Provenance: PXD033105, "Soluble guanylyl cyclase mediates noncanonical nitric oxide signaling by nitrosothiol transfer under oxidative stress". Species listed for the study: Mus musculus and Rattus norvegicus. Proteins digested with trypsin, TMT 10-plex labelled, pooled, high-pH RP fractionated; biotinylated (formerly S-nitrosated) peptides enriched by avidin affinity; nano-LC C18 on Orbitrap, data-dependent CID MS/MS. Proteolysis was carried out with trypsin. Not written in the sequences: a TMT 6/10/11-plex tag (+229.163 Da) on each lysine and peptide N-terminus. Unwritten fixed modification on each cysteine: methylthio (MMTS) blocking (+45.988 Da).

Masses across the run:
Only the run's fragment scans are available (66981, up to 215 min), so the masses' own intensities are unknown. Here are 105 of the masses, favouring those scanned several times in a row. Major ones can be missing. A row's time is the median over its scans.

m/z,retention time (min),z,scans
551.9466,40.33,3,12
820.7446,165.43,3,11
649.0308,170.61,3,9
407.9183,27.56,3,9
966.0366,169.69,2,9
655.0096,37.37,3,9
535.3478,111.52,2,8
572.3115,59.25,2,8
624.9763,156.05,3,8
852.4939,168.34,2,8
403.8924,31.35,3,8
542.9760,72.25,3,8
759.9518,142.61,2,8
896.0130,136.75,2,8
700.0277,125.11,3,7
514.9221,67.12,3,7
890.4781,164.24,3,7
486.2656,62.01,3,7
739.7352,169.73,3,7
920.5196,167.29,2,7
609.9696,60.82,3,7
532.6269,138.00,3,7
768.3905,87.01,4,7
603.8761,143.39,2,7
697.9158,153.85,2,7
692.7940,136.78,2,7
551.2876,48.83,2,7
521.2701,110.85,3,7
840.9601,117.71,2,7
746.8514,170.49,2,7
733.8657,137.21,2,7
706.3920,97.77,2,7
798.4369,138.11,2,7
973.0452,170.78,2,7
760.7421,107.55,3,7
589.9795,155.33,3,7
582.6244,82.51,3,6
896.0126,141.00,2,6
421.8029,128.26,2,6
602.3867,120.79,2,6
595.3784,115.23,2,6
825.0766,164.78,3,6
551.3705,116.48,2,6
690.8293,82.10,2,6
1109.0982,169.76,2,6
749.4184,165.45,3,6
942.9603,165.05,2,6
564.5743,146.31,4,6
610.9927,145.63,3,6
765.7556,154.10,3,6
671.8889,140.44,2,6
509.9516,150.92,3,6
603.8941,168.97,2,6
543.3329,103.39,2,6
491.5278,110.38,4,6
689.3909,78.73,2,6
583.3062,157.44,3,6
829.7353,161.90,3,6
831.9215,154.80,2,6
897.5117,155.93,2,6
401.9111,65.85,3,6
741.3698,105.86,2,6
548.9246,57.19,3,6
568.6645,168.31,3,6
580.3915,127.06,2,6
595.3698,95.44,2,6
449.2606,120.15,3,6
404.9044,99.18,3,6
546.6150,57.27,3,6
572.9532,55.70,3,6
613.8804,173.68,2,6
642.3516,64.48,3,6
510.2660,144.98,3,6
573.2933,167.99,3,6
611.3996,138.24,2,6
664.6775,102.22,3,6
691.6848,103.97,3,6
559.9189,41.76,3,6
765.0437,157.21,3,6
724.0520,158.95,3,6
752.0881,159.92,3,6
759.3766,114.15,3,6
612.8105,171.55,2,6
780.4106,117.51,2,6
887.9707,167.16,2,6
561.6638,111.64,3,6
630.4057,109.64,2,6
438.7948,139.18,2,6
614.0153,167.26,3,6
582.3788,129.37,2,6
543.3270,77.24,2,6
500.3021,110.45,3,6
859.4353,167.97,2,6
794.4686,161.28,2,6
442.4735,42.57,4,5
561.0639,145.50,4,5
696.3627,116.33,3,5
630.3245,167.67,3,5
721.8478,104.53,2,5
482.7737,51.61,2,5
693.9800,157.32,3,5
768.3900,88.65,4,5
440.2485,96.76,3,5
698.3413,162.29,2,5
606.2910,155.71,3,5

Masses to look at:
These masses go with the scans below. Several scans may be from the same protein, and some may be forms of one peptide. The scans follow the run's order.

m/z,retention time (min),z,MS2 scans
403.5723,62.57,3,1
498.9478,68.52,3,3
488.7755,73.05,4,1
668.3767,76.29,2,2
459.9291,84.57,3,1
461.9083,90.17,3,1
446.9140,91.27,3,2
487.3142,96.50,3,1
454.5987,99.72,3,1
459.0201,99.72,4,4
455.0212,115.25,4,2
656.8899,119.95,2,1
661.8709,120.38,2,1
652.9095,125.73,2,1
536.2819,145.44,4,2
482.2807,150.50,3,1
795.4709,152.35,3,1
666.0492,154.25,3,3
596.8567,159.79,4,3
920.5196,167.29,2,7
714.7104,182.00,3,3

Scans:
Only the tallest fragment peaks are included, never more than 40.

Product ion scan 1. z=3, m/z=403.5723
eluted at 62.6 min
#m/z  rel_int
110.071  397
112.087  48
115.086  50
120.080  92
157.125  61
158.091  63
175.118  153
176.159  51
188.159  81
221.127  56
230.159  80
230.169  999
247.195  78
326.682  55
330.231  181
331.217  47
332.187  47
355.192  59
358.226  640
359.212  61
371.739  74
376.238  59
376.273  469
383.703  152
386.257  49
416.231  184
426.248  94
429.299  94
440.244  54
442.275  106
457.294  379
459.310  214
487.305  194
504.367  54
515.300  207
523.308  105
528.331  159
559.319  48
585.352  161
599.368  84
Peak assignments:
mz,ion
376.273,y1 +K
523.308,y2 +M[+15.9949]
426.248,y6^2
358.226,b1 +Q
457.294,b2 +V
528.331,b3 +A
585.352,b4 +G
459.310,y2-64
332.187,y4-18^2
330.231,a1
429.299,a2
230.169,cleaved tag
Rank 1: QVAGTM[+15.9949]K - 0.99
From: ATP synthase F(1) complex subunit alpha, mitochondrial (Atp5f1a, P15999, Rattus norvegicus)

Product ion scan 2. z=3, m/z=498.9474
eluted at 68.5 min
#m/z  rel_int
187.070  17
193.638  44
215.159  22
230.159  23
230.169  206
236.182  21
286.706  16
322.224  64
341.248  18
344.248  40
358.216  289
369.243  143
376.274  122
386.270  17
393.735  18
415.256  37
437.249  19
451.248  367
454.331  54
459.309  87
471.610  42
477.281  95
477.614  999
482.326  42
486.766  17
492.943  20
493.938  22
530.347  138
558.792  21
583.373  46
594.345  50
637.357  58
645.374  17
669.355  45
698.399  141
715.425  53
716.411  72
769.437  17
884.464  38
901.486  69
Peak assignments:
mz,ion
376.274,y1 +K
594.345,y3 +AM[+15.9949]
386.270,b1 +R
193.638,b1^2
715.425,b4 +LTD
358.216,b4^2
393.735,b5^2 +A
901.486,b6 +D
451.248,b6^2
486.766,b7^2 +A
459.309,y2-64
530.347,y3-64
645.374,y4-64
716.411,y5-64
482.326,b2-17
583.373,b3-17
698.399,b4-17
769.437,b5-17
884.464,b6-17
477.614,prec-64^3
492.943,prec-18^3
230.169,cleaved tag
Rank 1: RLTDADAM[+15.9949]K - 0.99
From: ATP synthase F(1) complex subunit alpha, mitochondrial (Atp5f1a, P15999, Rattus norvegicus)

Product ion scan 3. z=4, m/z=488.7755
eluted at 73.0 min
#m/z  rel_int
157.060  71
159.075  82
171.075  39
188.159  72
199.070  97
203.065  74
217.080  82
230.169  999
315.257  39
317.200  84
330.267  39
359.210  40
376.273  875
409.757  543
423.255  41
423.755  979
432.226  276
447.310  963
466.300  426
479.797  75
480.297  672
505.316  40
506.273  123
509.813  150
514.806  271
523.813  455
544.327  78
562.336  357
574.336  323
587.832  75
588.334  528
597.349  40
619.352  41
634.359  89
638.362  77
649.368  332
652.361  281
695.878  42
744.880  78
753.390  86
Peak assignments:
mz,ion
376.273,y1 +K
447.310,y2 +A
562.336,y3 +D
649.368,y4 +S
317.200,b1 +S
432.226,b2 +D
423.755,b4^2 +GK
480.297,b5^2 +I
523.813,b6^2 +S
588.334,b7^2 +E
652.361,b8^2 +Q
695.878,b9^2 +S
753.390,b10^2 +D
544.327,y3-18
514.806,b6-18^2
744.880,b10-17^2
199.070,int. SE-18
203.065,int. SD
217.080,int. SE
230.169,cleaved tag
Rank 1: SDGKISEQSDAK - 0.99
From: ATP synthase F(1) complex subunit alpha, mitochondrial (Atp5f1a, P15999, Rattus norvegicus)

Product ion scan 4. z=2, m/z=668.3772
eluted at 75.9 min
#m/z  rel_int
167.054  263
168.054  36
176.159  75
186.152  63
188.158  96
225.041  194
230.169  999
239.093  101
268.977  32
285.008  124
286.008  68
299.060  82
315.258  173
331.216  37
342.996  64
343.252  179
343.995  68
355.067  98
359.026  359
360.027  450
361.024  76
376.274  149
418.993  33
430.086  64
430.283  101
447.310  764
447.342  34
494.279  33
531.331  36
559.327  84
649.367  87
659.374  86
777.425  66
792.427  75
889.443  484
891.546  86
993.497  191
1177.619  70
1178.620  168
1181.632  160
Against scan 3, the neutral mass is about 616.33 Da lighter. Shared peaks include that scan's y1, y2 and y4.
Peak assignments:
mz,ion
376.274,y1 +K
447.310,y2 +A
649.367,y4 +SD
777.425,y5 +Q
993.497,y7 +SE
343.252,b1 +I
430.283,b2 +S
559.327,b3 +E
889.443,b6 +QSD
315.258,a1
531.331,a3
659.374,prec-18^2
230.169,cleaved tag
Rank 1: ISEQSDAK - 0.99
From: ATP synthase F(1) complex subunit alpha, mitochondrial (Atp5f1a, P15999, Rattus norvegicus)

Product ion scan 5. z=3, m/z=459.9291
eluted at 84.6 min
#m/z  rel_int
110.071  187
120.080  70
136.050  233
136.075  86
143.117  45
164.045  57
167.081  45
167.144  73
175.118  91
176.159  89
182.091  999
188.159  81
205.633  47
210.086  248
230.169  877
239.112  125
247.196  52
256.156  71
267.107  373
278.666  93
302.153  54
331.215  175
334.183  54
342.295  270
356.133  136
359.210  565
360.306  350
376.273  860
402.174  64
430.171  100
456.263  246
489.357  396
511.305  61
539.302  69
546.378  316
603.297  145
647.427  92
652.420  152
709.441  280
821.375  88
Peak assignments:
mz,ion
376.273,y1 +K
489.357,y2 +I
546.378,y3 +G
647.427,y4 +T
359.210,b1 +E
456.263,b2 +P
603.297,b3 +M[+15.9949]
539.302,b3-64
331.215,a1
230.169,cleaved tag
Rank 1: EPM[+15.9949]QTGIK - 0.70; else EPM[+15.9949]QTGLK - 0.30
Mass alone cannot separate the I and L versions.
From: ATP synthase F(1) complex subunit alpha, mitochondrial (Atp5f1a, P15999, Rattus norvegicus)

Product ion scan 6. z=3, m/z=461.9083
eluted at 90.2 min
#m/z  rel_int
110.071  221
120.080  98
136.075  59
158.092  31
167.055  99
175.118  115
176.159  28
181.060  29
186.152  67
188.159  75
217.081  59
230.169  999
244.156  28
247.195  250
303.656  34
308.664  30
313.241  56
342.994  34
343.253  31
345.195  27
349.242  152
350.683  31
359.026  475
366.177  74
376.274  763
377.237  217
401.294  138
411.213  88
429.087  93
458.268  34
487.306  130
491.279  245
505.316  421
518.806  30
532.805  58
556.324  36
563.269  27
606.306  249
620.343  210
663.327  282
Peak assignments:
mz,ion
376.274,y1 +K
505.316,y2 +E
620.343,y3 +D
377.237,b1 +F
491.279,b2 +N
606.306,b3 +D
663.327,b4 +G
487.306,y2-18
244.156,y2-18^2
349.242,a1
217.081,int. TD
120.080,imm. F
230.169,cleaved tag
Rank 1: FNDGTDEK - 0.99
From: ATP synthase F(1) complex subunit alpha, mitochondrial (Atp5f1a, P15999, Rattus norvegicus)

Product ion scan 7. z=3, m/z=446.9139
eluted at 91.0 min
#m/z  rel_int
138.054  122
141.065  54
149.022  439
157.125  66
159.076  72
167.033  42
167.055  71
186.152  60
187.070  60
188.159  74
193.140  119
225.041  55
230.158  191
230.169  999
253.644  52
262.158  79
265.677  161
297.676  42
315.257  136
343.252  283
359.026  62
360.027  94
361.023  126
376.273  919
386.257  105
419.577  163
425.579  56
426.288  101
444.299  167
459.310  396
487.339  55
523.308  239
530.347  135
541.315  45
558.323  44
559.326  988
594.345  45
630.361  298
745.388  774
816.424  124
Relative to scan 2, this peptide measures about 156.10 Da lighter. Recurring here: scan 2's y1 and y3. Shifted by that mass: that scan's b4 to 559.326 (b3 here), b6 to 745.388 (b5 here).
Peak assignments:
mz,ion
376.273,y1 +K
523.308,y2 +M[+15.9949]
262.158,y2^2
594.345,y3 +A
297.676,y3^2
343.252,b1 +L
444.299,b2 +T
559.326,b3 +D
630.361,b4 +A
745.388,b5 +D
816.424,b6 +A
459.310,y2-64
230.158,y2-64^2
253.644,y2-17^2
530.347,y3-64
265.677,y3-64^2
426.288,b2-18
541.315,b3-18
315.257,a1
425.579,prec-64^3
159.076,int. DA-28
187.070,int. DA
230.169,cleaved tag
Rank 1: LTDADAM[+15.9949]K - 0.99
From: ATP synthase F(1) complex subunit alpha, mitochondrial (Atp5f1a, P15999, Rattus norvegicus)

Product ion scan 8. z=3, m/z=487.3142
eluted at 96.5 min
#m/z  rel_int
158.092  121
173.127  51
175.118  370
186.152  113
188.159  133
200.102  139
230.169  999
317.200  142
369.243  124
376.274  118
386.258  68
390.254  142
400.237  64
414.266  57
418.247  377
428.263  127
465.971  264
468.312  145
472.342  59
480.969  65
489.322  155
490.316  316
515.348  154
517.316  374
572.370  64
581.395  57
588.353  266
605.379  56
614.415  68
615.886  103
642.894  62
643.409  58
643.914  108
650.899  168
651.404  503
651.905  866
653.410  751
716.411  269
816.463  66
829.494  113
Peak assignments:
mz,ion
175.118,y1 +R
572.370,y8^2
317.200,b1 +S
418.247,b2 +T
517.316,b3 +V
588.353,b4 +A
716.411,b5 +Q
829.494,b6 +L
643.409,b8^2 +VK
158.092,y1-17
515.348,y2-17
614.415,y3-17
400.237,b2-18
390.254,a2
489.322,a3
230.169,cleaved tag
Rank 1: STVAQLVKR - 0.99
From: ATP synthase F(1) complex subunit alpha, mitochondrial (Atp5f1a, P15999, Rattus norvegicus)

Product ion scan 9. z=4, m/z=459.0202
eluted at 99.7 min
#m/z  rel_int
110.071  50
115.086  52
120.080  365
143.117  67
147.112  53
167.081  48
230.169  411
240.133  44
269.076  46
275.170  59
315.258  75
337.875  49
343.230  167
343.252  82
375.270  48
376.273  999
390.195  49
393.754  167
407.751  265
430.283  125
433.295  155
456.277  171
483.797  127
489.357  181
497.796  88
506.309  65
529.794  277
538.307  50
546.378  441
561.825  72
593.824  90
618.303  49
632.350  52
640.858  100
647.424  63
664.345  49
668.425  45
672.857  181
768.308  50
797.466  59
Peak assignments:
mz,ion
376.273,y1 +K
489.357,y2 +I
546.378,y3 +G
647.424,y4 +T
343.252,b1 +I
430.283,b2 +S
343.230,b4^2 +VR
407.751,b5^2 +E
456.277,b6^2 +P
529.794,b7^2 +M[+15.9949]
593.824,b8^2 +Q
672.857,b10^2 +TG
668.425,b4-17
797.466,b5-17
664.345,b10-17^2
315.258,a1
230.169,cleaved tag
Rank 1: ISVREPM[+15.9949]QTGIK - 0.99
From: ATP synthase F(1) complex subunit alpha, mitochondrial (Atp5f1a, P15999, Rattus norvegicus)

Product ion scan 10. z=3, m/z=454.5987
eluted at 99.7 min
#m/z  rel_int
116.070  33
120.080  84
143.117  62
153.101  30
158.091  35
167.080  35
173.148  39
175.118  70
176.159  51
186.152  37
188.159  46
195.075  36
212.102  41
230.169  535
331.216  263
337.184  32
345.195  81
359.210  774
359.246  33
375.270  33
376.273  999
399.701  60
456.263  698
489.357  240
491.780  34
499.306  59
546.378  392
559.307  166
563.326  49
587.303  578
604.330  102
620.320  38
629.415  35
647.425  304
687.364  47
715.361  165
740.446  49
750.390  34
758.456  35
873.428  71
Relative to scan 9, the neutral mass is about 471.28 Da lighter. Shared peaks include that scan's y1, y2, y3 and y4.
Peak assignments:
mz,ion
376.273,y1 +K
489.357,y2 +I
546.378,y3 +G
647.425,y4 +T
359.210,b1 +E
456.263,b2 +P
587.303,b3 +M
715.361,b4 +Q
873.428,b6 +TG
359.246,y1-17
629.415,y4-18
758.456,y5-17
331.216,a1
559.307,a3
687.364,a4
230.169,cleaved tag
Rank 1: EPMQTGIK - 0.70; else EPMQTGLK - 0.30
Mass alone cannot separate the I and L versions.
From: ATP synthase F(1) complex subunit alpha, mitochondrial (Atp5f1a, P15999, Rattus norvegicus)

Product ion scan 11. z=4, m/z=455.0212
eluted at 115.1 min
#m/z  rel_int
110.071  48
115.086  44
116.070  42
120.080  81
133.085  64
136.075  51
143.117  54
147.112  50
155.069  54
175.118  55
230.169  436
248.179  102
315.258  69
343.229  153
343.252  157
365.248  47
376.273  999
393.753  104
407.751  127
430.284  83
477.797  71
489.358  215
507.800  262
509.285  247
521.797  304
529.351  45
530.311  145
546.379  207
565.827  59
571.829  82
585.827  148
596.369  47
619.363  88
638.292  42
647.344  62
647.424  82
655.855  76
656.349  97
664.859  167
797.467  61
Relative to scan 9, this peptide measures about 16.00 Da lighter. Recurring here: scan 9's b1, b2, b4^2, b5^2, y1, y2, y3 and y4. Moved by the same mass, divided by the ion's charge: that scan's b7^2 to 521.797, b8^2 to 585.827, b10^2 to 664.859.
Peak assignments:
mz,ion
376.273,y1 +K
489.358,y2 +I
546.379,y3 +G
647.424,y4 +T
343.252,b1 +I
430.284,b2 +S
529.351,b3 +V
343.229,b4^2 +R
407.751,b5^2 +E
521.797,b7^2 +PM
585.827,b8^2 +Q
664.859,b10^2 +TG
797.467,b5-17
655.855,b10-18^2
656.349,b10-17^2
315.258,a1
230.169,cleaved tag
Rank 1: ISVREPMQTGIK - 0.99
From: ATP synthase F(1) complex subunit alpha, mitochondrial (Atp5f1a, P15999, Rattus norvegicus)

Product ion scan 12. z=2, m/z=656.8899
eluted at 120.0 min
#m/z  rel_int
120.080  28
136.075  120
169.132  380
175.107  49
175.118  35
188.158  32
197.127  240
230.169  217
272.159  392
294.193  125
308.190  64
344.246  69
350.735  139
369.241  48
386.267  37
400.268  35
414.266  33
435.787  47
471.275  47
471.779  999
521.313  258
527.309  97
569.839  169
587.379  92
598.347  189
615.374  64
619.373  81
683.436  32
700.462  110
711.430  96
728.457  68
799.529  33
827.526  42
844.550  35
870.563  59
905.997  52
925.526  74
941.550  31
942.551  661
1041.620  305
Peak assignments:
mz,ion
175.107,y2 +VG
272.159,y3 +P
386.267,b1 +R
615.374,b4 +TGA
728.457,b5 +I
827.526,b6 +V
414.266,b6^2
942.551,b7 +D
471.779,b7^2
1041.620,b8 +V
521.313,b8^2
569.839,b9^2 +P
619.373,b10^2 +V
527.309,b3-17
598.347,b4-17
711.430,b5-17
925.526,b7-17
587.379,a4
700.462,a5
799.529,a6
169.132,int. VP-28
197.127,int. VP
230.169,cleaved tag
Rank 1: RTGAIVDVPVG - 0.99
From: ATP synthase F(1) complex subunit alpha, mitochondrial (Atp5f1a, P15999, Rattus norvegicus)

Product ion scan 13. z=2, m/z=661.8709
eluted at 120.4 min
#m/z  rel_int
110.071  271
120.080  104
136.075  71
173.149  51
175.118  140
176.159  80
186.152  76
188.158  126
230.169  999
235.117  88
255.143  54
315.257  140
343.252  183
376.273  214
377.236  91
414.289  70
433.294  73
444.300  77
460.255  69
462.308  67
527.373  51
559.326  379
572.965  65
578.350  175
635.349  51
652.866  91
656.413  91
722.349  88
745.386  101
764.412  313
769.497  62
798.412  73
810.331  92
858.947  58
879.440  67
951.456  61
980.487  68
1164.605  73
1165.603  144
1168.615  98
Relative to scan 7, the neutral mass is about 15.99 Da lighter. Recurring here: scan 7's b1, b2, b3, b5 and y1. Moved by the same mass: that scan's y3 to 578.350.
Peak assignments:
mz,ion
376.273,y1 +K
578.350,y3 +AM
764.412,y5 +AD
879.440,y6 +D
980.487,y7 +T
343.252,b1 +L
444.300,b2 +T
559.326,b3 +D
745.386,b5 +AD
798.412,b6-18
315.257,a1
652.866,prec-18^2
230.169,cleaved tag
Rank 1: LTDADAMK - 0.99
From: ATP synthase F(1) complex subunit alpha, mitochondrial (Atp5f1a, P15999, Rattus norvegicus)

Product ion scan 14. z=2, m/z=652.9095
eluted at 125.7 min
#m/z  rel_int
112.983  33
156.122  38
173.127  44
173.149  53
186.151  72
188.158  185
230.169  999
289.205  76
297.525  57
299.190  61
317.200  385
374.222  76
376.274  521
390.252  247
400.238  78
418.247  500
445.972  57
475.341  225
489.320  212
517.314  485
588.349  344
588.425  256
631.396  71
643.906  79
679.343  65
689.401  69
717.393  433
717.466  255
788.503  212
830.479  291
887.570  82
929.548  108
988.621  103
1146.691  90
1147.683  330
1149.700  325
Relative to scan 8, this peptide measures about 155.12 Da lighter. The peaks in common include scan 8's b1, b2, b3 and b4.
Peak assignments:
mz,ion
376.274,y1 +K
475.341,y2 +V
588.425,y3 +L
717.466,y4 +Q[+0.9840]
788.503,y5 +A
887.570,y6 +V
988.621,y7 +T
317.200,b1 +S
418.247,b2 +T
517.314,b3 +V
588.349,b4 +A
717.393,b5 +Q[+0.9840]
830.479,b6 +L
929.548,b7 +V
400.238,b2-18
289.205,a1
390.252,a2
489.320,a3
689.401,a5
643.906,prec-18^2
230.169,cleaved tag
Rank 1: STVAQ[+0.9840]LVK - 0.99
From: ATP synthase F(1) complex subunit alpha, mitochondrial (Atp5f1a, P15999, Rattus norvegicus)

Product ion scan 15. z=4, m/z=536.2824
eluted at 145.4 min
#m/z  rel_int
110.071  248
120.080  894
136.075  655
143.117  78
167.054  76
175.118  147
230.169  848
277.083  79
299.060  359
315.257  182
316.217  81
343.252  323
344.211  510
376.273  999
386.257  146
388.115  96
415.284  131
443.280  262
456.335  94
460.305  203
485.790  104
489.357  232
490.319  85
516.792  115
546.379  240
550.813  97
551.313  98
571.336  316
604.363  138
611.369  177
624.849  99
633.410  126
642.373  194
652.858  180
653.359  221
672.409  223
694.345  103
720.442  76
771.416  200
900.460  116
Peak assignments:
mz,ion
376.273,y1 +K
489.357,y2 +L
546.379,y3 +G
633.410,y4 +S
720.442,y5 +S
344.211,b1 +N
443.280,b2 +V
571.336,b3 +Q
642.373,b4 +A
771.416,b5 +E
900.460,b6 +E
316.217,a1
415.284,a2
277.083,int. EM[+15.9949]
120.080,imm. F
230.169,cleaved tag
Rank 1: NVQAEEM[+15.9949]VEFSSGLK - 0.99
From: ATP synthase F(1) complex subunit alpha, mitochondrial (Atp5f1a, P15999, Rattus norvegicus)

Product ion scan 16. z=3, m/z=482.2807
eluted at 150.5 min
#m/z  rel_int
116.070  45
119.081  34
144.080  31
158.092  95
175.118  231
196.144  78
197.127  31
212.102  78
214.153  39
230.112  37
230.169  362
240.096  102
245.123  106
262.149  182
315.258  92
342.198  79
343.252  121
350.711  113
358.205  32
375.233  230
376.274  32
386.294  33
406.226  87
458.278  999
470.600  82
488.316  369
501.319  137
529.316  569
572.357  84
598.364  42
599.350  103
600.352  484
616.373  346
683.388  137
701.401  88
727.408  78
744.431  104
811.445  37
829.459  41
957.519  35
Peak assignments:
mz,ion
175.118,y1 +R
262.149,y2 +S
375.233,y3 +L
488.316,y4 +L
616.373,y5 +Q
744.431,y6 +Q
343.252,b1 +L
458.278,b2 +D
529.316,b3 +A
600.352,b4 +A
701.401,b5 +T
829.459,b6 +Q
957.519,b7 +Q
158.092,y1-17
245.123,y2-17
358.205,y3-17
598.364,y5-18
599.350,y5-17
727.408,y6-17
683.388,b5-18
811.445,b6-18
315.258,a1
501.319,a3
572.357,a4
212.102,int. TQ-18
230.112,int. TQ
230.169,cleaved tag
Rank 1: LDAATQQLLSR - 0.99
From: ATP synthase F(1) complex subunit alpha, mitochondrial (Atp5f1a, P15999, Rattus norvegicus)

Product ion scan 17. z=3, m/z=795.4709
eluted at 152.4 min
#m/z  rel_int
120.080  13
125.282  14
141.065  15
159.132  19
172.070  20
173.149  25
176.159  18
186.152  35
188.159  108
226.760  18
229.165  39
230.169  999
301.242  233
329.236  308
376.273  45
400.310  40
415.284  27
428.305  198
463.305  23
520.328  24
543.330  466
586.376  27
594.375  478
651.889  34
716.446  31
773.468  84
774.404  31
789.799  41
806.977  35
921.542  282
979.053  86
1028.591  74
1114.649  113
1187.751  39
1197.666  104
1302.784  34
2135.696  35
Peak assignments:
mz,ion
376.273,y1 +K
463.305,y2 +S
520.328,y3 +G
716.446,y5 +PV
773.468,y6 +G
1187.751,y8 +GK
594.375,y8^2
651.889,y9^2 +D
921.542,y15^2
979.053,y16^2 +D
1028.591,y17^2 +V
329.236,b1 +V
428.305,b2 +V
543.330,b3 +D
1197.666,b10
301.242,a1
400.310,a2
789.799,prec-17^3
172.070,int. GN
415.284,int. GK
230.169,cleaved tag
Rank 1: VVDALGNAIDGKGPVGSK - 0.99
From: ATP synthase F(1) complex subunit alpha, mitochondrial (Atp5f1a, P15999, Rattus norvegicus)

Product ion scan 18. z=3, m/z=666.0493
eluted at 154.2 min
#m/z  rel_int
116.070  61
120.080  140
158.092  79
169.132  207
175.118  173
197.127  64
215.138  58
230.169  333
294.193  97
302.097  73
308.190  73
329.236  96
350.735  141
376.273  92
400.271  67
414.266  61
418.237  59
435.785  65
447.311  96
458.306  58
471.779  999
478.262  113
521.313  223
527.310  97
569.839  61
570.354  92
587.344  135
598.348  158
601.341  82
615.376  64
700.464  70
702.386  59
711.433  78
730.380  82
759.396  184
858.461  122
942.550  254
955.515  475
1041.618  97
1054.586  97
Against scan 12, this peptide measures about 683.36 Da heavier. The peaks in common include that scan's b4, b6^2, b7, b7^2, b8, b8^2 and b9^2. Moved by the same mass: that scan's y2 to 858.461 (y8 here), y3 to 955.515 (y9 here).
Peak assignments:
mz,ion
175.118,y1 +R
458.306,y4 +LLG
587.344,y5 +E
759.396,y7 +GD
858.461,y8 +V
955.515,y9 +P
478.262,y9^2
1054.586,y10 +V
615.376,b4
308.190,b4^2
414.266,b6^2 +IV
942.550,b7 +D
471.779,b7^2
1041.618,b8 +V
521.313,b8^2
569.839,b9^2 +P
158.092,y1-17
527.310,b3-17
598.348,b4-17
711.433,b5-17
169.132,int. VP-28
197.127,int. VP
302.097,int. GDE
230.169,cleaved tag
Rank 1: RTGAIVDVPVGDELLGR - 0.99
From: ATP synthase F(1) complex subunit alpha, mitochondrial (Atp5f1a, P15999, Rattus norvegicus)

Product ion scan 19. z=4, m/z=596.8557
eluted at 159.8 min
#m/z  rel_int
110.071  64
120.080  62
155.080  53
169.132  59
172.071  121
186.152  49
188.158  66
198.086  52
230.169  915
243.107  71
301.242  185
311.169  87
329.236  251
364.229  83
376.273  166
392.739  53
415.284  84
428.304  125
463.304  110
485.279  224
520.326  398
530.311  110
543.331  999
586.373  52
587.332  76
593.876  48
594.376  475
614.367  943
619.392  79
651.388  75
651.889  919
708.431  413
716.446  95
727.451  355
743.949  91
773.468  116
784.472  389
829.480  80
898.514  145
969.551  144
Same neutral mass as scan 17, in a different charge state, but 7 min later. The peaks in common include that scan's b3, y1, y2, y3, y5, y6, y8^2 and y9^2.
Peak assignments:
mz,ion
376.273,y1 +K
463.304,y2 +S
520.326,y3 +G
619.392,y4 +V
716.446,y5 +P
773.468,y6 +G
594.376,y8^2 +GK
651.889,y9^2 +D
708.431,y10^2 +I
743.949,y11^2 +A
829.480,y13^2 +GN
329.236,b1 +V
428.304,b2 +V
543.331,b3 +D
614.367,b4 +A
727.451,b5 +L
784.472,b6 +G
898.514,b7 +N
969.551,b8 +A
301.242,a1
586.373,a4
155.080,int. GP
172.071,int. GN
243.107,int. GNA
311.169,int. GPVG
415.284,int. GK
530.311,int. DGK
587.332,int. DGKG
230.169,cleaved tag
Rank 1: VVDALGNAIDGKGPVGSK - 0.99
From: ATP synthase F(1) complex subunit alpha, mitochondrial (Atp5f1a, P15999, Rattus norvegicus)

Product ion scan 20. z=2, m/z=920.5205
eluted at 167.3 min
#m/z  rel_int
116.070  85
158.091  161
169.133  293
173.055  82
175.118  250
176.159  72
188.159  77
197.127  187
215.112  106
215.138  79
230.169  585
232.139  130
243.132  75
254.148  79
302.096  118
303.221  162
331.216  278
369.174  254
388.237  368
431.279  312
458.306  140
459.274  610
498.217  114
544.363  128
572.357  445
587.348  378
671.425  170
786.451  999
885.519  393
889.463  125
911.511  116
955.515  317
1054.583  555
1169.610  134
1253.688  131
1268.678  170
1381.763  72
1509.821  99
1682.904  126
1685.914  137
Against scan 18, this peptide measures about 156.10 Da lighter. Shared peaks include that scan's y1, y4, y5, y9 and y10. Shifted by that mass: that scan's b4 to 459.274 (b3 here), b7 to 786.451 (b6 here), b8 to 885.519 (b7 here).
Peak assignments:
mz,ion
175.118,y1 +R
232.139,y2 +G
458.306,y4 +LL
587.348,y5 +E
955.515,y9
1054.583,y10 +V
1169.610,y11 +D
1268.678,y12 +V
1381.763,y13 +I
1509.821,y15 +GA
331.216,b1 +T
388.237,b2 +G
459.274,b3 +A
572.357,b4 +I
671.425,b5 +V
786.451,b6 +D
885.519,b7 +V
1253.688,b11
158.091,y1-17
215.112,y2-17
303.221,a1
431.279,a3
544.363,a4
911.511,prec-18^2
169.133,int. VP-28
173.055,int. GD
197.127,int. VP
215.138,int. EL-28
243.132,int. EL
254.148,int. PVG
302.096,int. GDE
369.174,int. PVGD
498.217,int. PVGDE
230.169,cleaved tag
Rank 1: TGAIVDVPVGDELLGR - 0.99
From: ATP synthase F(1) complex subunit alpha, mitochondrial (Atp5f1a, P15999, Rattus norvegicus)

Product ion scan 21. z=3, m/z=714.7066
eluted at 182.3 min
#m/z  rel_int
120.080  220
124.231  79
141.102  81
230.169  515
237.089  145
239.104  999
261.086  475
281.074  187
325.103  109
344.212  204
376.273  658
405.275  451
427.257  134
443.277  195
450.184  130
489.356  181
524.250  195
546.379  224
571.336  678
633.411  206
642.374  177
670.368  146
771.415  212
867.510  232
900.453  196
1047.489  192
Same neutral mass as scan 15, at another charge, but 37 min later. Shared peaks include scan 15's b3, b4, b5, b6, y1, y2, y3 and y4.
Peak assignments:
mz,ion
376.273,y1 +K
489.356,y2 +L
546.379,y3 +G
633.411,y4 +S
867.510,y6 +FS
344.212,b1 +N
443.277,b2 +V
571.336,b3 +Q
642.374,b4 +A
771.415,b5 +E
900.453,b6 +E
1047.489,b7 +M[+15.9949]
120.080,imm. F
230.169,cleaved tag
Rank 1: NVQAEEM[+15.9949]VEFSSGLK - 0.99
From: ATP synthase F(1) complex subunit alpha, mitochondrial (Atp5f1a, P15999, Rattus norvegicus)

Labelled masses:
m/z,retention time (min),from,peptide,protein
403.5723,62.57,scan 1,QVAGTM[+15.9949]K,Atp5f1a
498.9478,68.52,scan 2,RLTDADAM[+15.9949]K,Atp5f1a
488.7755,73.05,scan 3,SDGKISEQSDAK,Atp5f1a
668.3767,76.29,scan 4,ISEQSDAK,Atp5f1a
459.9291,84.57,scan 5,EPM[+15.9949]QTGIK (I or L uncertain),Atp5f1a
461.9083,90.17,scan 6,FNDGTDEK,Atp5f1a
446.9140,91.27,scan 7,LTDADAM[+15.9949]K,Atp5f1a
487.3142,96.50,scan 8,STVAQLVKR,Atp5f1a
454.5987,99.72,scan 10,EPMQTGIK (I or L uncertain),Atp5f1a
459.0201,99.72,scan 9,ISVREPM[+15.9949]QTGIK,Atp5f1a
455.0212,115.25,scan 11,ISVREPMQTGIK,Atp5f1a
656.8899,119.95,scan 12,RTGAIVDVPVG,Atp5f1a
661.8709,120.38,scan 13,LTDADAMK,Atp5f1a
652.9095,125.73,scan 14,STVAQ[+0.9840]LVK,Atp5f1a
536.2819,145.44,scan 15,NVQAEEM[+15.9949]VEFSSGLK,Atp5f1a
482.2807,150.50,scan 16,LDAATQQLLSR,Atp5f1a
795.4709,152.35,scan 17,VVDALGNAIDGKGPVGSK,Atp5f1a
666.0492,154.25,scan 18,RTGAIVDVPVGDELLGR,Atp5f1a
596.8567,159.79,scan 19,VVDALGNAIDGKGPVGSK,Atp5f1a
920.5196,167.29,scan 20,TGAIVDVPVGDELLGR,Atp5f1a
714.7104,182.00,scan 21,NVQAEEM[+15.9949]VEFSSGLK,Atp5f1a

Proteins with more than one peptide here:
- Scans 1, 2, 3, 4, 5, 6, 7, 8, 9, 10, 11, 12, 13, 14, 15, 16, 17, 18, 19, 20 and 21: 16 peptides of ATP synthase F(1) complex subunit alpha, mitochondrial (Atp5f1a, P15999, Rattus norvegicus). These scans cover residues 89-103, 133-167, 183-194, 232-239, 254-270, 428-434, 453-463 and 528-539 of its 553 residues.